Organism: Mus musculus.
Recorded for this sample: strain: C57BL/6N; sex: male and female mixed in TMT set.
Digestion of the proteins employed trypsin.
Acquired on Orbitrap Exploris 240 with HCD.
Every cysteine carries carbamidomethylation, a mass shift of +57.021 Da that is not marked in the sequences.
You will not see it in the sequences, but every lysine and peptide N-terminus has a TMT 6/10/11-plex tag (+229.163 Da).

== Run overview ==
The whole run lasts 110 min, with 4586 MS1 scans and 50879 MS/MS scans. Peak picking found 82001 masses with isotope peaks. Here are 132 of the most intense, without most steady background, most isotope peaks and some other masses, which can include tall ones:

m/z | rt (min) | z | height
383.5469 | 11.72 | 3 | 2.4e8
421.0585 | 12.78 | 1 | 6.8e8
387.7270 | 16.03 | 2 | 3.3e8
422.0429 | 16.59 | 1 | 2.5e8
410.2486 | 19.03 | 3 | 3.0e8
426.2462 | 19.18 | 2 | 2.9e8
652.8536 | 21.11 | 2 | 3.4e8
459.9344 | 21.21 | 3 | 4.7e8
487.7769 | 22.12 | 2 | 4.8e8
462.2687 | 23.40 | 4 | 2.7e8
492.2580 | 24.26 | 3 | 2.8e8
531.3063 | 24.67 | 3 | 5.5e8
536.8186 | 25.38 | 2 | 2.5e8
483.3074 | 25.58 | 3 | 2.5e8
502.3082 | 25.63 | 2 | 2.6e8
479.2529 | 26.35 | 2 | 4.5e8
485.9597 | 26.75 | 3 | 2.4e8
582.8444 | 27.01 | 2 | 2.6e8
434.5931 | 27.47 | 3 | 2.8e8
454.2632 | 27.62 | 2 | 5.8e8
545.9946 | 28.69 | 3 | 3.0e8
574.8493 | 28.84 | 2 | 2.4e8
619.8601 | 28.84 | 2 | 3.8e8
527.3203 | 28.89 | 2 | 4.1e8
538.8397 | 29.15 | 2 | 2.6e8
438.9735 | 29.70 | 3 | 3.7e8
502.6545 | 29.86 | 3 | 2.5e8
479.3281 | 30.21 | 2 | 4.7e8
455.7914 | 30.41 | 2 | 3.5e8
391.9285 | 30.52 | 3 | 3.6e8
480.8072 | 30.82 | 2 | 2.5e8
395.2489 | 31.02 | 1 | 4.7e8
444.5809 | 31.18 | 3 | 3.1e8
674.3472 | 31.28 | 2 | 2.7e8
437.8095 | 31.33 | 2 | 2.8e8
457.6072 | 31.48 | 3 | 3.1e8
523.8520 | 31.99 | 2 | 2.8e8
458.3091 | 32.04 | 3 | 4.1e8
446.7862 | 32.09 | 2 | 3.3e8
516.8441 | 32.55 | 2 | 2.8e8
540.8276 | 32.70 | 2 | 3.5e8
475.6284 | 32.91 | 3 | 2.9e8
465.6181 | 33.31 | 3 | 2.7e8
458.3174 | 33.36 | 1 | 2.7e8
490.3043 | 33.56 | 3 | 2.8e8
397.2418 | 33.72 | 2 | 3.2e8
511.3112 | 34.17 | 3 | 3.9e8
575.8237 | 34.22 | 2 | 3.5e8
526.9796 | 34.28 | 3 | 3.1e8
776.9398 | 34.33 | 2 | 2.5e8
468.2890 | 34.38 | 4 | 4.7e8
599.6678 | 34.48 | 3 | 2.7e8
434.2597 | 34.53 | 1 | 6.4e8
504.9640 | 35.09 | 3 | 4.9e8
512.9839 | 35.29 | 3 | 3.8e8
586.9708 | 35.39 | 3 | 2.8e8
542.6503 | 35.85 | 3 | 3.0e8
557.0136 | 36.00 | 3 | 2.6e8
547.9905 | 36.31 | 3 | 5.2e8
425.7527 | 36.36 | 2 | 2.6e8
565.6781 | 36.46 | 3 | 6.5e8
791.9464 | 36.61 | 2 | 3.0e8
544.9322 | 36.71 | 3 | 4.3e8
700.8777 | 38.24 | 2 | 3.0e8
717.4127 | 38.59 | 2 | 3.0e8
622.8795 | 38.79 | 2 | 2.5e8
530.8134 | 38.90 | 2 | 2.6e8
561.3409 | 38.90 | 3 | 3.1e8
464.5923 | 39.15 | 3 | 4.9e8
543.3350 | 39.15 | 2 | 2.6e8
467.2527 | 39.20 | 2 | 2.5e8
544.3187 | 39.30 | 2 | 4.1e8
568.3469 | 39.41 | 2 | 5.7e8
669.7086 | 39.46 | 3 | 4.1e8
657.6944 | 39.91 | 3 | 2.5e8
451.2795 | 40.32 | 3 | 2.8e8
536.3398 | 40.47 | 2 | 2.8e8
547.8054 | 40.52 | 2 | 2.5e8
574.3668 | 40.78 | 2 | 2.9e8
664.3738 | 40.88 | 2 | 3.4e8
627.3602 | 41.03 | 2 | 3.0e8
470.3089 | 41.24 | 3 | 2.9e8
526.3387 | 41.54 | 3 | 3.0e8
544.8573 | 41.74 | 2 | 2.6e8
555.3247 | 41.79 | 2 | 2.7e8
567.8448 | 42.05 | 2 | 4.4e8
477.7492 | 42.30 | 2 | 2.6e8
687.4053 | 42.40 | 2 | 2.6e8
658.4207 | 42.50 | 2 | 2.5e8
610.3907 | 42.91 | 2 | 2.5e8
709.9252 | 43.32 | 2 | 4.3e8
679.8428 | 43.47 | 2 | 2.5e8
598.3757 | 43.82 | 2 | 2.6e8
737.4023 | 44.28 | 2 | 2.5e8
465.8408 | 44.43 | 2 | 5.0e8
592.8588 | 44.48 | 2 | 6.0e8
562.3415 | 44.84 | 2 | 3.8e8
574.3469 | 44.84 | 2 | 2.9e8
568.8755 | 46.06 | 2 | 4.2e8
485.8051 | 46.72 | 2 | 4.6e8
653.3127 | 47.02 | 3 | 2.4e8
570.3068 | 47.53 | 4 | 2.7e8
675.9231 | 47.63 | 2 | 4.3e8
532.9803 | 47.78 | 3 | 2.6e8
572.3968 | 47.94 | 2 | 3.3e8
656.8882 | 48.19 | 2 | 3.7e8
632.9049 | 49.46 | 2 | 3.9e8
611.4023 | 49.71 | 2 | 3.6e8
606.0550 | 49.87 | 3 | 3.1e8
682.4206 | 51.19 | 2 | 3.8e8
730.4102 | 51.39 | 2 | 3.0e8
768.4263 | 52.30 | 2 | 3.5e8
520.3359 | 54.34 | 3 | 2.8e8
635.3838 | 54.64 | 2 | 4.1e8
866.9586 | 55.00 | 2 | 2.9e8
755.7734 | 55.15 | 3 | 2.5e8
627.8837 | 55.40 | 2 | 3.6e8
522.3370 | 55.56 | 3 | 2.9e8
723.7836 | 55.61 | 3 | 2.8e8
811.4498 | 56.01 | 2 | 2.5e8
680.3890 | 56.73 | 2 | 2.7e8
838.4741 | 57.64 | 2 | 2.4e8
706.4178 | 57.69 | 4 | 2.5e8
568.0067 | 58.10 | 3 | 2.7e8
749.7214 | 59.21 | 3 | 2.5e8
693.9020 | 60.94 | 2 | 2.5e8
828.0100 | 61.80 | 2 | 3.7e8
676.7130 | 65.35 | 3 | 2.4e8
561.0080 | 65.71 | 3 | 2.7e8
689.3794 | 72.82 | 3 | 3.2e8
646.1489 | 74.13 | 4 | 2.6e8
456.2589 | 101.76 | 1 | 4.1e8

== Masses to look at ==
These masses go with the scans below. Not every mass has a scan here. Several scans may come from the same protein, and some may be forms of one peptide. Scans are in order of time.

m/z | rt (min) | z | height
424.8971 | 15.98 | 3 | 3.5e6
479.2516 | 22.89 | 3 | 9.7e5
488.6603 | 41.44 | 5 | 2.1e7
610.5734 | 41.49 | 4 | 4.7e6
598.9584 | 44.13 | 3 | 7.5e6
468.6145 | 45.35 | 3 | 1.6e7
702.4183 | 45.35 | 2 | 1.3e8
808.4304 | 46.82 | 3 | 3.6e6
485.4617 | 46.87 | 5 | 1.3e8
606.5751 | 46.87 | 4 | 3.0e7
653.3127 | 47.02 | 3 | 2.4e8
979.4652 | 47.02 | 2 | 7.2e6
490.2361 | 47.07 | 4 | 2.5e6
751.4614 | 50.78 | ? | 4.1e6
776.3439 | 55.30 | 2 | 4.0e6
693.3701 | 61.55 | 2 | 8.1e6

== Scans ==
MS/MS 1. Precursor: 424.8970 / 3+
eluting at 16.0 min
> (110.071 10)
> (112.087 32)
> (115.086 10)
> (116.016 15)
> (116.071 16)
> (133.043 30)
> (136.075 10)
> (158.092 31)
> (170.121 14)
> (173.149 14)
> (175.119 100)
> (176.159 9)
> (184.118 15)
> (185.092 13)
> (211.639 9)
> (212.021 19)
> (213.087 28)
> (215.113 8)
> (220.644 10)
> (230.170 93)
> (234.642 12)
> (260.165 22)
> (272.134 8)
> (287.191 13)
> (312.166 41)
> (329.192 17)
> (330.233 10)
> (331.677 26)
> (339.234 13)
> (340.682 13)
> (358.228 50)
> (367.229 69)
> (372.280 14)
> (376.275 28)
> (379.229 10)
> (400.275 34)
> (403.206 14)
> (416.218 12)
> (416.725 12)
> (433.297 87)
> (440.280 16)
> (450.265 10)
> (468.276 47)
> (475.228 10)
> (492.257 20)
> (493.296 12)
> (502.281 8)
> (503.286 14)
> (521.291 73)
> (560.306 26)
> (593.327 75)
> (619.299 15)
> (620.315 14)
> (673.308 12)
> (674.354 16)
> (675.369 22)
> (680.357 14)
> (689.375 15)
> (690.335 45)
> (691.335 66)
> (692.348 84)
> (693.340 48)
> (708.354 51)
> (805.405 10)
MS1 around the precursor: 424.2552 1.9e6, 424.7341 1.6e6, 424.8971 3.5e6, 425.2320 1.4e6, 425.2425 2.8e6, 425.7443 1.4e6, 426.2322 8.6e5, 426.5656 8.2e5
Peptide: HTPDCGK (confident)
Protein: Betaine--homocysteine S-methyltransferase 1 (Bhmt, O35490) (or a close relative)
Ions assigned: 110.071 is immonium H, 133.043 is immonium C(cam), 184.118 is b1^2+, 230.170 is cleaved tag, 234.642 is b2^2+, 331.677 is b4-18^2+, 339.234 is a1, 340.682 is b4^2+, 367.229 is b1, 376.275 is y1, 403.206 is y5^2+, 433.297 is y2, 440.280 is a2, 450.265 is b2-18, 468.276 is b2, 593.327 is y3, 680.357 is b4, 708.354 is y4, 805.405 is y5

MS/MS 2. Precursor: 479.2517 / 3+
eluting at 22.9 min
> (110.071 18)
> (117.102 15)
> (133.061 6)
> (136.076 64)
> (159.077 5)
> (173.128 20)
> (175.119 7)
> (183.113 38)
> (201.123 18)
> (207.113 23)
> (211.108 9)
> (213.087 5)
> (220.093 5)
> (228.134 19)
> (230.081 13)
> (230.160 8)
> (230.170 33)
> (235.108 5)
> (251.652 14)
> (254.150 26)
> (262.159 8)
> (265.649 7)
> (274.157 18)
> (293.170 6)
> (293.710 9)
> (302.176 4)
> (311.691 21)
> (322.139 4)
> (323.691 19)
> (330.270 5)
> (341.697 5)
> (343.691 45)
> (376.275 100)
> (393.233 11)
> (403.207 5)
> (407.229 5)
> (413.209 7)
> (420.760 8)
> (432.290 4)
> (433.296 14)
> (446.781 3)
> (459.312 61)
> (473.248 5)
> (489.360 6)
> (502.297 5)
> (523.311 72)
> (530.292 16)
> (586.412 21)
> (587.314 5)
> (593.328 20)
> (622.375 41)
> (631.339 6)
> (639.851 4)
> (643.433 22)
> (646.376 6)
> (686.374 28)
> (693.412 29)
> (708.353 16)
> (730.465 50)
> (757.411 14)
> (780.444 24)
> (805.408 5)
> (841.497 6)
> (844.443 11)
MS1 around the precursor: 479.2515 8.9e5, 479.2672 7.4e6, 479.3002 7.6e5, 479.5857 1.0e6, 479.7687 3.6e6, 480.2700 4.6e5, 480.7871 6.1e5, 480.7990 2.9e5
Compared with scan 1, this peptide measures about 163.06 Da heavier. Shared peaks include that scan's y1, y2, y3, y4, y5 and y5^2+. Shifted by that mass, divided by the ion's charge: that scan's b1 to 530.292 (b2 here), b1^2+ to 265.649 (b2^2+ here), b2 to 631.339 (b3 here).
Peptide: YHTPDCGK (confident)
Protein: Betaine--homocysteine S-methyltransferase 1 (Bhmt, O35490)
Ions assigned: 110.071 is immonium H, 136.076 is immonium Y, 230.170 is cleaved tag, 265.649 is b2^2+, 376.275 is y1, 393.233 is b1, 403.207 is y5^2+, 413.209 is b5-18^2+, 433.296 is y2, 473.248 is parent-18^3+, 502.297 is a2, 530.292 is b2, 593.328 is y3, 631.339 is b3, 708.353 is y4, 805.408 is y5

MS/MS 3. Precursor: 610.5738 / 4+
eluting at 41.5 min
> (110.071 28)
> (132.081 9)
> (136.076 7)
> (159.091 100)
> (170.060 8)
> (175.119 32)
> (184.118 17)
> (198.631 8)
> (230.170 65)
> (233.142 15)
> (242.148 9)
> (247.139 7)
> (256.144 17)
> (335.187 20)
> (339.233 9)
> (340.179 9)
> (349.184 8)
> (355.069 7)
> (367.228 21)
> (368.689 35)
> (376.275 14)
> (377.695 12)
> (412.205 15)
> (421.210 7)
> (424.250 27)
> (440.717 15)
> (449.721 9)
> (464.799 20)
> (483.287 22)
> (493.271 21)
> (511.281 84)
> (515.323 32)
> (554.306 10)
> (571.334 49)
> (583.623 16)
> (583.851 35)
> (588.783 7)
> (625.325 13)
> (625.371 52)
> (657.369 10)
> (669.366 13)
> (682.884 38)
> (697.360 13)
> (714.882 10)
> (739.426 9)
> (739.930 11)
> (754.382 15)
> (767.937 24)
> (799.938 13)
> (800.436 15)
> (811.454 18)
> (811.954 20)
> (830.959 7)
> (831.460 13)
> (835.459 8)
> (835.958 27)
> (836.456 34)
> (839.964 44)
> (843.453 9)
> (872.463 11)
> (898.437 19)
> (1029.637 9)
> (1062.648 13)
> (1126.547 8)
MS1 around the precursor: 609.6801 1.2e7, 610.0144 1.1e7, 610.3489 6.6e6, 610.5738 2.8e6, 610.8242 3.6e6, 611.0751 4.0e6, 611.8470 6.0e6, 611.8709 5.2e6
Peptide: HGSWGSGLDM[Oxidation]HTKPWIR (confident)
Protein: Betaine--homocysteine S-methyltransferase 1 (Bhmt, O35490)
Ions assigned: 110.071 is immonium H, 159.091 is immonium W, 175.119 is y1, 184.118 is b1^2+, 230.170 is cleaved tag, 247.139 is b3-18^2+, 256.144 is b3^2+, 339.233 is a1, 340.179 is b4-18^2+, 349.184 is b4^2+, 367.228 is b1, 368.689 is b5-18^2+, 377.695 is b5^2+, 412.205 is b6-18^2+, 421.210 is b6^2+, 424.250 is b2, 440.717 is b7-18^2+, 449.721 is b7^2+, 464.799 is y5^2+, 483.287 is a3, 493.271 is b3-18, 511.281 is b3, 515.323 is y6^2+, 554.306 is y4-17, 571.334 is y4, 583.851 is y7^2+, 625.371 is y8-64^2+, 657.369 is y8^2+, 669.366 is a4, 682.884 is y9-64^2+, 697.360 is b4, 714.882 is y9^2+, 754.382 is b5, 767.937 is y11-64^2+, 799.938 is y11^2+, 800.436 is y11^2+ iso1, 811.454 is y12-64^2+, 811.954 is y12-64^2+ iso1, 843.453 is y12^2+, 898.437 is b7, 1029.637 is y6, 1126.547 is b9

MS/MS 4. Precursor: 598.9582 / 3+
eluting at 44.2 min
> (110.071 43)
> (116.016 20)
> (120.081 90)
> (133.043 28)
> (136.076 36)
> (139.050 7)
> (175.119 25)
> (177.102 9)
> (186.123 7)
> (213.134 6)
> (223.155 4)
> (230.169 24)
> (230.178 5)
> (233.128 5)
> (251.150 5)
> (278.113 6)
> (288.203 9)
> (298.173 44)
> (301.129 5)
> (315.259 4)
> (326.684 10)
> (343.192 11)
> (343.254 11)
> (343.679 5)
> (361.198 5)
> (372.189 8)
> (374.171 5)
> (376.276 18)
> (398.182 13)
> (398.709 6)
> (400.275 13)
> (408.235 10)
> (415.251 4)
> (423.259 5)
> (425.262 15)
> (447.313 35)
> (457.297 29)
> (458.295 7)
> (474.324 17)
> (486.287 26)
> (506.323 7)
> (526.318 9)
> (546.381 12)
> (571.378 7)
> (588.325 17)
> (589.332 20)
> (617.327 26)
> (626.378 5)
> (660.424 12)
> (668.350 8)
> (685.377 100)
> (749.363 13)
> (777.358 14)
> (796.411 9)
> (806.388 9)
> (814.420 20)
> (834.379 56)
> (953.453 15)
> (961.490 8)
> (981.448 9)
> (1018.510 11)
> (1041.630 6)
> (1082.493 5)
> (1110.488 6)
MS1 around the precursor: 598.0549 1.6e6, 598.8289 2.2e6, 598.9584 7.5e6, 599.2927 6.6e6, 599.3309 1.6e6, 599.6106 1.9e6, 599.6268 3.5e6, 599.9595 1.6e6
Peptide: IGGCCGFEPYHIR (confident)
Protein: Betaine--homocysteine S-methyltransferase 1 (Bhmt, O35490) (or a close relative)
Ions assigned: 110.071 is immonium H, 120.081 is immonium F, 133.043 is immonium C(cam), 136.076 is immonium Y, 175.119 is y1, 213.134 is y3^2+, 223.155 is internal HI-28, 230.169 is cleaved tag, 251.150 is internal HI, 288.203 is y2, 301.129 is internal YH, 315.259 is a1, 343.192 is y5^2+, 343.254 is b1, 374.171 is internal FEP, 398.182 is internal PYH, 398.709 is y6-18^2+, 400.275 is b2, 408.235 is y3-17, 425.262 is y3, 457.297 is b3, 588.325 is y4, 589.332 is a4, 617.327 is b4, 668.350 is y5-17, 685.377 is y5, 749.363 is a5, 777.358 is b5, 796.411 is y6-18, 806.388 is a6, 814.420 is y6, 834.379 is b6, 953.453 is a7, 961.490 is y7, 981.448 is b7, 1018.510 is y8, 1082.493 is a8, 1110.488 is b8

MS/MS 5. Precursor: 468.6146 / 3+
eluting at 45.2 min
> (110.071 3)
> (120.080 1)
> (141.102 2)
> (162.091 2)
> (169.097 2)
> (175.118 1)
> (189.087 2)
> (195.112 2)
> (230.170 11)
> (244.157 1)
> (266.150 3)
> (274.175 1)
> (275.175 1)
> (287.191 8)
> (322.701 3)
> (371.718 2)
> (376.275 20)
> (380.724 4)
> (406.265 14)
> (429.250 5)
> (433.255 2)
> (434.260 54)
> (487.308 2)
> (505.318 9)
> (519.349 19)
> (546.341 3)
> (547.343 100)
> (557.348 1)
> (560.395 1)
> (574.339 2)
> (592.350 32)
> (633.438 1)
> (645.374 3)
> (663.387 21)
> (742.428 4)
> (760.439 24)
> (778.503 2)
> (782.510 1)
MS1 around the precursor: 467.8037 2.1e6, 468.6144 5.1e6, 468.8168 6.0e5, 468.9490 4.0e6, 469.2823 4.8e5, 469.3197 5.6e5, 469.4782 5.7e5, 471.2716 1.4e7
Peptide: GFLPPASEK (confident)
Protein: Betaine--homocysteine S-methyltransferase 1 (Bhmt, O35490) (or a close relative)
Ions assigned: 120.080 is immonium F, 141.102 is internal PA-28, 169.097 is internal PA, 195.112 is internal PP, 230.170 is cleaved tag, 244.157 is y2-18^2+, 266.150 is internal PPA, 287.191 is b1, 371.718 is y5-18^2+, 376.275 is y1, 380.724 is y5^2+, 406.265 is a2, 429.250 is y6^2+, 434.260 is b2, 487.308 is y2-18, 505.318 is y2, 519.349 is a3, 547.343 is b3, 574.339 is y3-18, 592.350 is y3, 645.374 is y4-18, 663.387 is y4, 742.428 is y5-18, 760.439 is y5

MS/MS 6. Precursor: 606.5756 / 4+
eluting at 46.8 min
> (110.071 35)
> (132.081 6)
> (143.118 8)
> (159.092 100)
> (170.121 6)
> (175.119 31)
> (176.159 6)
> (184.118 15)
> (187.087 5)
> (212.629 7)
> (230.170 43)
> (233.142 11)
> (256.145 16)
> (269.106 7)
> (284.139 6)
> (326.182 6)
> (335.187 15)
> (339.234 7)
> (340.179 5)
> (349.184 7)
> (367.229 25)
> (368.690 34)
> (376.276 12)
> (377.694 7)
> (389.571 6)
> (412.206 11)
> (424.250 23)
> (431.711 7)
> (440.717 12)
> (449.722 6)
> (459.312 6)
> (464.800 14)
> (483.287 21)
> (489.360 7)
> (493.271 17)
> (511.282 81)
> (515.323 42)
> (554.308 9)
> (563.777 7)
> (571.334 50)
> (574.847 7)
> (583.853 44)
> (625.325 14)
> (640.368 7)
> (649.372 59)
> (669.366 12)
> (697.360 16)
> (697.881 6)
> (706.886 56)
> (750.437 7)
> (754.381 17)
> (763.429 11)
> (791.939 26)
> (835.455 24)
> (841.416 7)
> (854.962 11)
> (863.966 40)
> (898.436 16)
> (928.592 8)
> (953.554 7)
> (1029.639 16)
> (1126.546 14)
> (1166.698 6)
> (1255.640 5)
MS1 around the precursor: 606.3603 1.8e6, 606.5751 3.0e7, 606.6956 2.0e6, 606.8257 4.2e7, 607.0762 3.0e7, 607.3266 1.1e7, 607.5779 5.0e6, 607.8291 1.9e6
Compared with scan 3, the neutral mass is about 15.99 Da lighter. The peaks in common include scan 3's b7^2+, b9, y1, y4, y5^2+, y6, y6^2+ and y7^2+. Shifted by that mass, divided by the ion's charge: scan 3's y8^2+ to 649.372, y9^2+ to 706.886, y11^2+ to 791.939, y12^2+ to 835.455.
Peptide: HGSWGSGLDMHTKPWIR (confident)
Protein: Betaine--homocysteine S-methyltransferase 1 (Bhmt, O35490)
Ions assigned: 110.071 is immonium H, 159.092 is immonium W, 175.119 is y1, 184.118 is b1^2+, 212.629 is b2^2+, 230.170 is cleaved tag, 256.145 is b3^2+, 269.106 is internal MH, 284.139 is internal PW, 339.234 is a1, 340.179 is b4-18^2+, 349.184 is b4^2+, 367.229 is b1, 368.690 is b5-18^2+, 377.694 is b5^2+, 389.571 is y7^3+, 412.206 is b6-18^2+, 424.250 is b2, 440.717 is b7-18^2+, 449.722 is b7^2+, 459.312 is internal TK, 464.800 is y5^2+, 483.287 is a3, 493.271 is b3-18, 511.282 is b3, 515.323 is y6^2+, 554.308 is y4-17, 563.777 is b9^2+, 571.334 is y4, 574.847 is y7-18^2+, 583.853 is y7^2+, 640.368 is y8-18^2+, 649.372 is y8^2+, 669.366 is a4, 697.360 is b4, 697.881 is y9-18^2+, 706.886 is y9^2+, 754.381 is b5, 763.429 is y10^2+, 791.939 is y11^2+, 835.455 is y12^2+, 841.416 is b6, 854.962 is y13-18^2+, 863.966 is y13^2+, 898.436 is b7, 928.592 is y5, 1029.639 is y6, 1126.546 is b9, 1166.698 is y7

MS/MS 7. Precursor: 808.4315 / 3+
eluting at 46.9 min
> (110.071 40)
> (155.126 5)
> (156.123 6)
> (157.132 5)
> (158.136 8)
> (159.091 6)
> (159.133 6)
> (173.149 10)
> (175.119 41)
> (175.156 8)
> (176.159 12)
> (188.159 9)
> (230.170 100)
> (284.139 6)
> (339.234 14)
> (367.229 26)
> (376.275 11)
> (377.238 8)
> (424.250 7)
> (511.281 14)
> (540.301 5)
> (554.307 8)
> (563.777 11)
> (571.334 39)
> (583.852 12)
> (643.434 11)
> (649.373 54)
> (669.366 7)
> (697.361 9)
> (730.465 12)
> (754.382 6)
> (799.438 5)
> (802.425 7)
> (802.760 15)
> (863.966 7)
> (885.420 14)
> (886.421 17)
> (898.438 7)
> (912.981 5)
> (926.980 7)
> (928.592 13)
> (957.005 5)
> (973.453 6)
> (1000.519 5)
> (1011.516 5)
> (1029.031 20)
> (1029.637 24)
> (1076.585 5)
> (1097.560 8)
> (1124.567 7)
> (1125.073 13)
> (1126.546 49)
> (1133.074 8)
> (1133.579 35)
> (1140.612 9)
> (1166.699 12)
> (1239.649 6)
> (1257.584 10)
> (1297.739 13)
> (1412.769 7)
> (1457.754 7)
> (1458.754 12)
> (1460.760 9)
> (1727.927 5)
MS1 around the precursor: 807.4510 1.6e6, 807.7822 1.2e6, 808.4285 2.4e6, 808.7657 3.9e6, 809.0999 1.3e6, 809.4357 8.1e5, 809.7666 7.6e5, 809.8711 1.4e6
Same neutral mass as scan 6, in a different charge state and at about the same time. Recurring here: scan 6's y1, y4, y5, y6, y7, y7^2+, y8^2+ and y13^2+.
Peptide: HGSWGSGLDMHTKPWIR (confident)
Protein: Betaine--homocysteine S-methyltransferase 1 (Bhmt, O35490)
Ions assigned: 110.071 is immonium H, 159.091 is immonium W, 175.119 is y1, 230.170 is cleaved tag, 284.139 is internal PW, 339.234 is a1, 367.229 is b1, 424.250 is b2, 511.281 is b3, 554.307 is y4-17, 563.777 is b9^2+, 571.334 is y4, 583.852 is y7^2+, 649.373 is y8^2+, 669.366 is a4, 697.361 is b4, 754.382 is b5, 802.425 is parent-18^3+, 802.760 is parent-17^3+, 863.966 is y13^2+, 898.438 is b7, 926.980 is b13^2+, 928.592 is y5, 957.005 is y14^2+, 1000.519 is y15^2+, 1011.516 is b8, 1029.031 is y16^2+, 1029.637 is y6, 1126.546 is b9, 1166.699 is y7, 1257.584 is b10, 1297.739 is y8, 1412.769 is y9

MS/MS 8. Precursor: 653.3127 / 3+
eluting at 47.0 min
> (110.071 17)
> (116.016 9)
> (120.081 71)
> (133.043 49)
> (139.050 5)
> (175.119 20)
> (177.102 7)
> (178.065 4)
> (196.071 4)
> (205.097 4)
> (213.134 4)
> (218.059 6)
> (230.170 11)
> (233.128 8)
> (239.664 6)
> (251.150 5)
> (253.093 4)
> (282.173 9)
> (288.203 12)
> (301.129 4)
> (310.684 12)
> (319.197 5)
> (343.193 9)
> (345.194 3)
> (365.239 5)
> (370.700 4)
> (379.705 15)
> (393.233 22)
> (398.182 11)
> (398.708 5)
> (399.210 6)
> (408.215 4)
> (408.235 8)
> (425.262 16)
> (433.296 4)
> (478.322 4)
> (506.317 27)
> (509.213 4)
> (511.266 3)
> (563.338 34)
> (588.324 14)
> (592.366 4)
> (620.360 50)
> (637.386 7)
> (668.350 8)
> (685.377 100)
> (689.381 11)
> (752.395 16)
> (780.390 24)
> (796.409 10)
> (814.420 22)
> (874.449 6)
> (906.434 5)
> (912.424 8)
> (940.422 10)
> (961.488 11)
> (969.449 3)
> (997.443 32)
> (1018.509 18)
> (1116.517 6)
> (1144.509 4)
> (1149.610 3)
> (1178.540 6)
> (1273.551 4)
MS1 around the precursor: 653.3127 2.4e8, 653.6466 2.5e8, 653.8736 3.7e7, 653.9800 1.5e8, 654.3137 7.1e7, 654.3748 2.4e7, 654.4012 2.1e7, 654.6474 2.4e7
Relative to scan 4, the neutral mass is about 163.06 Da heavier. Shared peaks include scan 4's y3, y3^2+, y4, y5, y5^2+, y6, y7 and y8. Moved by the same mass: that scan's b1 to 506.317 (b2 here), b2 to 563.338 (b3 here), b3 to 620.360 (b4 here), b4 to 780.390 (b5 here), b5 to 940.422 (b6 here).
Peptide: YIGGCCGFEPYHIR (confident)
Protein: Betaine--homocysteine S-methyltransferase 1 (Bhmt, O35490) (or a close relative)
Ions assigned: 110.071 is immonium H, 120.081 is immonium F, 133.043 is immonium C(cam), 175.119 is y1, 177.102 is internal GF-28, 205.097 is internal GF, 213.134 is y3^2+, 218.059 is internal GC, 230.170 is cleaved tag, 251.150 is internal HI, 288.203 is y2, 301.129 is internal YH, 343.193 is y5^2+, 365.239 is a1, 393.233 is b1, 398.182 is internal PYH, 398.708 is y6-18^2+, 408.235 is y3-17, 425.262 is y3, 478.322 is a2, 506.317 is b2, 511.266 is internal PYHI, 563.338 is b3, 588.324 is y4, 592.366 is a4, 620.360 is b4, 668.350 is y5-17, 685.377 is y5, 752.395 is a5, 780.390 is b5, 796.409 is y6-18, 814.420 is y6, 912.424 is a6, 940.422 is b6, 961.488 is y7, 969.449 is a7, 997.443 is b7, 1018.509 is y8, 1116.517 is a8, 1144.509 is b8, 1178.540 is y9, 1273.551 is b9

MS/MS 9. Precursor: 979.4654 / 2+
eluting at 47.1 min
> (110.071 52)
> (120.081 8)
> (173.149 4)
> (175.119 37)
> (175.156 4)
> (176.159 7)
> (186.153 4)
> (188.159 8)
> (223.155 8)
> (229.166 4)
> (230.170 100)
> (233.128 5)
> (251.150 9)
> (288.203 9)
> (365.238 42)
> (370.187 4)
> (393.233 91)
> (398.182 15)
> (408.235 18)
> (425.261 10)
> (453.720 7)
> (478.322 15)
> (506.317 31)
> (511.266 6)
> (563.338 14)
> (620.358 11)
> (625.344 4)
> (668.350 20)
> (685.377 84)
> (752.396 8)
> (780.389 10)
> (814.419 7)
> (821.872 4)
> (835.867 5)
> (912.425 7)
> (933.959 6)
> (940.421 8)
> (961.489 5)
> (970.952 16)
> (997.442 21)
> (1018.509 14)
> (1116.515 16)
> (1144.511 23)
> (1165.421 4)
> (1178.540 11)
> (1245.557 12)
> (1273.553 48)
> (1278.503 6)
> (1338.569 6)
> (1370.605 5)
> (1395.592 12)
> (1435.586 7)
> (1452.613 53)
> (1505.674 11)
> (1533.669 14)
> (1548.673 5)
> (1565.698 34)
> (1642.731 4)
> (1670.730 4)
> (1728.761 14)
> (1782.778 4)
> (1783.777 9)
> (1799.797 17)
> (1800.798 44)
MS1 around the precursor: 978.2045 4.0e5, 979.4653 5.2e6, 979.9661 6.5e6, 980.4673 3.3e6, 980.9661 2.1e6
The same neutral mass as scan 8, at another charge and at about the same time. Shared peaks include scan 8's y1, y2, y3, y5, y6, y7, y8 and y9.
Peptide: YIGGCCGFEPYHIR (confident)
Protein: Betaine--homocysteine S-methyltransferase 1 (Bhmt, O35490) (or a close relative)
Ions assigned: 110.071 is immonium H, 120.081 is immonium F, 175.119 is y1, 223.155 is internal HI-28, 230.170 is cleaved tag, 251.150 is internal HI, 288.203 is y2, 365.238 is a1, 393.233 is b1, 398.182 is internal PYH, 408.235 is y3-17, 425.261 is y3, 478.322 is a2, 506.317 is b2, 511.266 is internal PYHI, 563.338 is b3, 620.358 is b4, 668.350 is y5-17, 685.377 is y5, 752.396 is a5, 780.389 is b5, 814.419 is y6, 835.867 is b12^2+, 912.425 is a6, 940.421 is b6, 961.489 is y7, 970.952 is parent-17^2+, 997.442 is b7, 1018.509 is y8, 1116.515 is a8, 1144.511 is b8, 1178.540 is y9, 1245.557 is a9, 1273.553 is b9, 1338.569 is y10, 1370.605 is b10, 1395.592 is y11, 1435.586 is y12-17, 1452.613 is y12, 1505.674 is a11, 1533.669 is b11, 1548.673 is y13-17, 1565.698 is y13, 1642.731 is a12, 1670.730 is b12

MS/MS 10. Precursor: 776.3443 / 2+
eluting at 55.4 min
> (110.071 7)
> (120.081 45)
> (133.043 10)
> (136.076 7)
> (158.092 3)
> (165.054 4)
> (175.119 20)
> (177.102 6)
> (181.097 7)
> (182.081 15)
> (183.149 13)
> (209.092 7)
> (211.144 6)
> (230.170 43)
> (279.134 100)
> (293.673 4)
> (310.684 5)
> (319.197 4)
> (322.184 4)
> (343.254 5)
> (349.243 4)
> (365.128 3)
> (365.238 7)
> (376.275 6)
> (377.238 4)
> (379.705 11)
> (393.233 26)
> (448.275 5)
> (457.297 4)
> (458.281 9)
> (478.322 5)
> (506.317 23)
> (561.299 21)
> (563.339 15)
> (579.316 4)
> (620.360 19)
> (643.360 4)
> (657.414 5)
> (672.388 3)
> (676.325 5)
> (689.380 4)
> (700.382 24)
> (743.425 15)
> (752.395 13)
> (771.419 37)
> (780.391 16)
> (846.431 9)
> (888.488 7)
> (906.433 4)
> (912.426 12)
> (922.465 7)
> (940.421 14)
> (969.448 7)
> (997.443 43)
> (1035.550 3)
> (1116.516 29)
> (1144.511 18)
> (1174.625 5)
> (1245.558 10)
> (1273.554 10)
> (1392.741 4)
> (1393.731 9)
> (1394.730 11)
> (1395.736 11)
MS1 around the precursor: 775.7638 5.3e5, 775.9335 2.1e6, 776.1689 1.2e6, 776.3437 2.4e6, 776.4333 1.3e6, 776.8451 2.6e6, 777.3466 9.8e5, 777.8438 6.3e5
Against scan 9, this peptide measures about 406.24 Da lighter. Recurring here: scan 9's b2, b3, b4, b5, b6, b7, b8 and b9. Shifted by that mass: that scan's y5 to 279.134 (y2 here).
Peptide: YIGGCCGFEPY (confident)
Protein: Betaine--homocysteine S-methyltransferase 1 (Bhmt, O35490) (or a close relative)
Ions assigned: 120.081 is immonium F, 133.043 is immonium C(cam), 136.076 is immonium Y, 182.081 is y1, 230.170 is cleaved tag, 279.134 is y2, 365.128 is internal CGF, 365.238 is a1, 393.233 is b1, 478.322 is a2, 506.317 is b2, 563.339 is b3, 620.360 is b4, 752.395 is a5, 780.391 is b5, 912.426 is a6, 940.421 is b6, 969.448 is a7, 997.443 is b7, 1116.516 is a8, 1144.511 is b8, 1245.558 is a9, 1273.554 is b9

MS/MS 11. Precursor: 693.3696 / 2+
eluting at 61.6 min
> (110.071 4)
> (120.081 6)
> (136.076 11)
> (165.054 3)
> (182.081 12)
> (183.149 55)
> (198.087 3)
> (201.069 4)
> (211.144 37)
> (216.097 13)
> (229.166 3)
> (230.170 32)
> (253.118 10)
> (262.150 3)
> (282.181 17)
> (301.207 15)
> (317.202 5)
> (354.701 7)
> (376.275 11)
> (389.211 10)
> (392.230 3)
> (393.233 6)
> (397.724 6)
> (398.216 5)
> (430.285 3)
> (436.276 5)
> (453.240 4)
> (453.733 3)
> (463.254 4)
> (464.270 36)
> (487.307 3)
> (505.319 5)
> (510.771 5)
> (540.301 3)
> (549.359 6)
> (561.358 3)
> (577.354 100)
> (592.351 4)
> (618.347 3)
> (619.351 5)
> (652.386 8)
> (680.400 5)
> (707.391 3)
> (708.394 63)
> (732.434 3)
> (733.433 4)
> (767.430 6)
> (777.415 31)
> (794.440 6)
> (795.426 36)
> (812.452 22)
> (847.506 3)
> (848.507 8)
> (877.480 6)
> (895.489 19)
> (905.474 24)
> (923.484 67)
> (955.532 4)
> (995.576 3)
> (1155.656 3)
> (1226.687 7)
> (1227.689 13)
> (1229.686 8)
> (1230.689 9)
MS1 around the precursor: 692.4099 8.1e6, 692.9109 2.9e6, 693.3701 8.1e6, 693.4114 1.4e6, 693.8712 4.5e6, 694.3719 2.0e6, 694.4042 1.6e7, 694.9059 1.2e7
Peptide: AYLMSQPLAY (confident)
Protein: Betaine--homocysteine S-methyltransferase 1 (Bhmt, O35490)
Ions assigned: 136.076 is immonium Y, 182.081 is y1, 183.149 is internal PL-28, 198.087 is internal SQ-18, 211.144 is internal PL, 216.097 is internal SQ, 230.170 is cleaved tag, 253.118 is y2, 282.181 is internal PLA, 301.207 is b1, 436.276 is a2, 463.254 is y4, 464.270 is b2, 549.359 is a3, 577.354 is b3, 680.400 is a4, 708.394 is b4, 767.430 is a5, 777.415 is b5-18, 795.426 is b5, 895.489 is a6, 905.474 is b6-18, 923.484 is b6

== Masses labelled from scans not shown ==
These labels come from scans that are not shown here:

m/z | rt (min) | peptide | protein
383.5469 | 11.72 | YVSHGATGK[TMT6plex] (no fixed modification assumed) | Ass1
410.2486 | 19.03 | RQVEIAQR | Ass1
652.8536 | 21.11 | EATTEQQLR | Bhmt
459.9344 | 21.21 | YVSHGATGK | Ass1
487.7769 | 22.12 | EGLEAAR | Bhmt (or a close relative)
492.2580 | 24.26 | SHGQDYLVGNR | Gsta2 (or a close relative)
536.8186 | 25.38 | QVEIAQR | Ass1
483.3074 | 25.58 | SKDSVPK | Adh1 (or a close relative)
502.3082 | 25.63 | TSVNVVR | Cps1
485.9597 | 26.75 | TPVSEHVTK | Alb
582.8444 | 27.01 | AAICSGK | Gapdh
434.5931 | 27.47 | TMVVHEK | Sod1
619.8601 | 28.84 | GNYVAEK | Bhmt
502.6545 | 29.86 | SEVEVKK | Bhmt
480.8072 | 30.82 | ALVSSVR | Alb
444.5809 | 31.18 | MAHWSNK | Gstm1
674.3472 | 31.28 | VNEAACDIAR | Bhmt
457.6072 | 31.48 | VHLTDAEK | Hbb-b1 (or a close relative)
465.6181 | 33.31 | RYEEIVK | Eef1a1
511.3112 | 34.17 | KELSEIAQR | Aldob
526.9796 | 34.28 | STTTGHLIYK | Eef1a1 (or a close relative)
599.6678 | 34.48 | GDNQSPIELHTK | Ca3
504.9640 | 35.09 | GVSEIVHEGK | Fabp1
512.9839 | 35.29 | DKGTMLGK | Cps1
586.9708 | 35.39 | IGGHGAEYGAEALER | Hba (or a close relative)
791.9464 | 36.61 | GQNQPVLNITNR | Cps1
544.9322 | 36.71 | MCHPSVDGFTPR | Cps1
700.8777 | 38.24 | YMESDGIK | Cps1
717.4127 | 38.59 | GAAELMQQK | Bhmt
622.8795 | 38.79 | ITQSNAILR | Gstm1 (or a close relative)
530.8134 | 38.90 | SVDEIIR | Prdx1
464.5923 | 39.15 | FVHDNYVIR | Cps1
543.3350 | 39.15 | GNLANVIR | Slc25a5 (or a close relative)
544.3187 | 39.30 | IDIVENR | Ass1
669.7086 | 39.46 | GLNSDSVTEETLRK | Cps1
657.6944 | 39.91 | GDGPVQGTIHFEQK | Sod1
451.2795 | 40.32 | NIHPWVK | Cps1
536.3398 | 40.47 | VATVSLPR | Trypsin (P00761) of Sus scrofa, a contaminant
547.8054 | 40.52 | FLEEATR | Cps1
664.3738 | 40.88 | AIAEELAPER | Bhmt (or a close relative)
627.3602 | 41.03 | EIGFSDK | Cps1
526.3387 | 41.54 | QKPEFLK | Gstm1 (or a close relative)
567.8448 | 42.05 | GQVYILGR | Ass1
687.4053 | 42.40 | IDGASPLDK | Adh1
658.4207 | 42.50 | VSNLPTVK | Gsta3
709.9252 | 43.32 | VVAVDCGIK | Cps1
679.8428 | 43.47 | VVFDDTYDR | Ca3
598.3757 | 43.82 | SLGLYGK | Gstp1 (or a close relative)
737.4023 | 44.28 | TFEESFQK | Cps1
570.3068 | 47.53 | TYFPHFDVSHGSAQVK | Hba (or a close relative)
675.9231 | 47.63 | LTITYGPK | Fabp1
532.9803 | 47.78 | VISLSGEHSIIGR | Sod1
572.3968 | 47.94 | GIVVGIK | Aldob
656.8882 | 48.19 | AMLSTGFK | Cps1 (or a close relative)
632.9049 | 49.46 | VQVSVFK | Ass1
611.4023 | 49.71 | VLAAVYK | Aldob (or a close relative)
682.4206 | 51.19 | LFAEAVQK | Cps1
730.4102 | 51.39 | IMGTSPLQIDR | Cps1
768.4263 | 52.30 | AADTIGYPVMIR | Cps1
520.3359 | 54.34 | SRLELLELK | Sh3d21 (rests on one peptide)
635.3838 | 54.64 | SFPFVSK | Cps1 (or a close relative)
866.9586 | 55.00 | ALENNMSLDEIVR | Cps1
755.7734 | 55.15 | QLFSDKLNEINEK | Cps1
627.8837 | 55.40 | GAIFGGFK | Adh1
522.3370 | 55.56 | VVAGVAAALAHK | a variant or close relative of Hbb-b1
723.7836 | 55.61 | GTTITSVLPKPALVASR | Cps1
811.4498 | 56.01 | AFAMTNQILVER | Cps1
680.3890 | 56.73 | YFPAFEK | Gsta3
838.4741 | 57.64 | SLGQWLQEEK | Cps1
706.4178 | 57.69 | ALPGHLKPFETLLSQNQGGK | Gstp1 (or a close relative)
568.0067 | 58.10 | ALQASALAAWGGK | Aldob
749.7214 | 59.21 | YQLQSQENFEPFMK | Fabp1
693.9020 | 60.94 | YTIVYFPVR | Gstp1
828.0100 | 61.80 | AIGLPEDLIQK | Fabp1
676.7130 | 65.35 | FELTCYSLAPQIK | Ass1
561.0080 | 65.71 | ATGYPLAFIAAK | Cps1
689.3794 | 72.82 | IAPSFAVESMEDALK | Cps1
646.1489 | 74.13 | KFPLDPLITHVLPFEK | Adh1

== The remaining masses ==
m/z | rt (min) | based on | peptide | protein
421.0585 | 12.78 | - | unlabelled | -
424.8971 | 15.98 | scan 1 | HTPDCGK | Bhmt (or a close relative)
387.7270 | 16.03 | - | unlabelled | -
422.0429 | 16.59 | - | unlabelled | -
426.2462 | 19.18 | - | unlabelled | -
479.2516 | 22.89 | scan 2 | YHTPDCGK | Bhmt
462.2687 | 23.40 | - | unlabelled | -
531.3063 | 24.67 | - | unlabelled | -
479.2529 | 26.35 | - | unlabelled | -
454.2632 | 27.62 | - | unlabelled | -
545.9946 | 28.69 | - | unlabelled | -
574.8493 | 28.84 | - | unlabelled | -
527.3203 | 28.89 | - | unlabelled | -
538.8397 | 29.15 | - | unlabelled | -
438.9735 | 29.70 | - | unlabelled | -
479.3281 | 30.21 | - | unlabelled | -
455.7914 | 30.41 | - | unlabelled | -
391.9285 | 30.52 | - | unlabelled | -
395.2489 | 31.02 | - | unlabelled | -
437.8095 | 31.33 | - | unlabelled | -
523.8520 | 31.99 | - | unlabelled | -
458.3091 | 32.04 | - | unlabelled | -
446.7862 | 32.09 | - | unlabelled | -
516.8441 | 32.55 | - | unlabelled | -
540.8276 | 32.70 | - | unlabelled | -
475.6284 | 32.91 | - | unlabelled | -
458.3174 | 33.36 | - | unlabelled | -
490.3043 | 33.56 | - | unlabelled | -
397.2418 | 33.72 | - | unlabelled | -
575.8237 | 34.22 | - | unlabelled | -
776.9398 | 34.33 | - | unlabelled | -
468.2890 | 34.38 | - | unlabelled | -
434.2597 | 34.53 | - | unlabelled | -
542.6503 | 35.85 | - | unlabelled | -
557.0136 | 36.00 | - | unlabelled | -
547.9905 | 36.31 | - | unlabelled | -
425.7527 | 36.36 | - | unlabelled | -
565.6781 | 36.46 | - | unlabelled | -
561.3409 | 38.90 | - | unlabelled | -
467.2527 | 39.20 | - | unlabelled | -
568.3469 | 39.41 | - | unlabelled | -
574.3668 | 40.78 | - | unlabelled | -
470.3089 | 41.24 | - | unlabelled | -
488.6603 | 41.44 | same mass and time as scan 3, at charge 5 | HGSWGSGLDM[Oxidation]HTKPWIR | Bhmt
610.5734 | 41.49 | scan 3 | HGSWGSGLDM[Oxidation]HTKPWIR | Bhmt
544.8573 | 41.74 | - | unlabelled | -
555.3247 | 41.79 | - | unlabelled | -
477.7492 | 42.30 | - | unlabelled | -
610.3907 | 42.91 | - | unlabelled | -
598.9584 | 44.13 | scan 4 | IGGCCGFEPYHIR | Bhmt (or a close relative)
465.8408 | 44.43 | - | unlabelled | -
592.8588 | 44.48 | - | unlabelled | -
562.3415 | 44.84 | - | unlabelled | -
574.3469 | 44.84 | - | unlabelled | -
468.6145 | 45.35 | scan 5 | GFLPPASEK | Bhmt (or a close relative)
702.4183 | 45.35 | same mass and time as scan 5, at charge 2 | GFLPPASEK | Bhmt (or a close relative)
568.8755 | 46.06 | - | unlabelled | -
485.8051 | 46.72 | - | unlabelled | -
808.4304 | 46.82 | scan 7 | HGSWGSGLDMHTKPWIR | Bhmt
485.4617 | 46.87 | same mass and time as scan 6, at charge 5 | HGSWGSGLDMHTKPWIR | Bhmt
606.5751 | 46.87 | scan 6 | HGSWGSGLDMHTKPWIR | Bhmt
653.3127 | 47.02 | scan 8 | YIGGCCGFEPYHIR | Bhmt (or a close relative)
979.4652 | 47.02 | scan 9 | YIGGCCGFEPYHIR | Bhmt (or a close relative)
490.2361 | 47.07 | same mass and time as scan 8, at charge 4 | YIGGCCGFEPYHIR | Bhmt (or a close relative)
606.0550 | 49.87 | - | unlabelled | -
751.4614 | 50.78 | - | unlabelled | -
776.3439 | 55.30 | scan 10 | YIGGCCGFEPY | Bhmt (or a close relative)
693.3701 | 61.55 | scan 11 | AYLMSQPLAY | Bhmt
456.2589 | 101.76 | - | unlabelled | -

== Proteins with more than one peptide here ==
- Scans 1, 2, 3, 4, 5, 6, 7, 8, 9, 10 and 11: 8 peptides of Betaine--homocysteine S-methyltransferase 1 (Bhmt, O35490). These scans cover residues 242-258, 295-308 and 319-344 of its 407 residues. 5 of the peptides could also come from a close relative.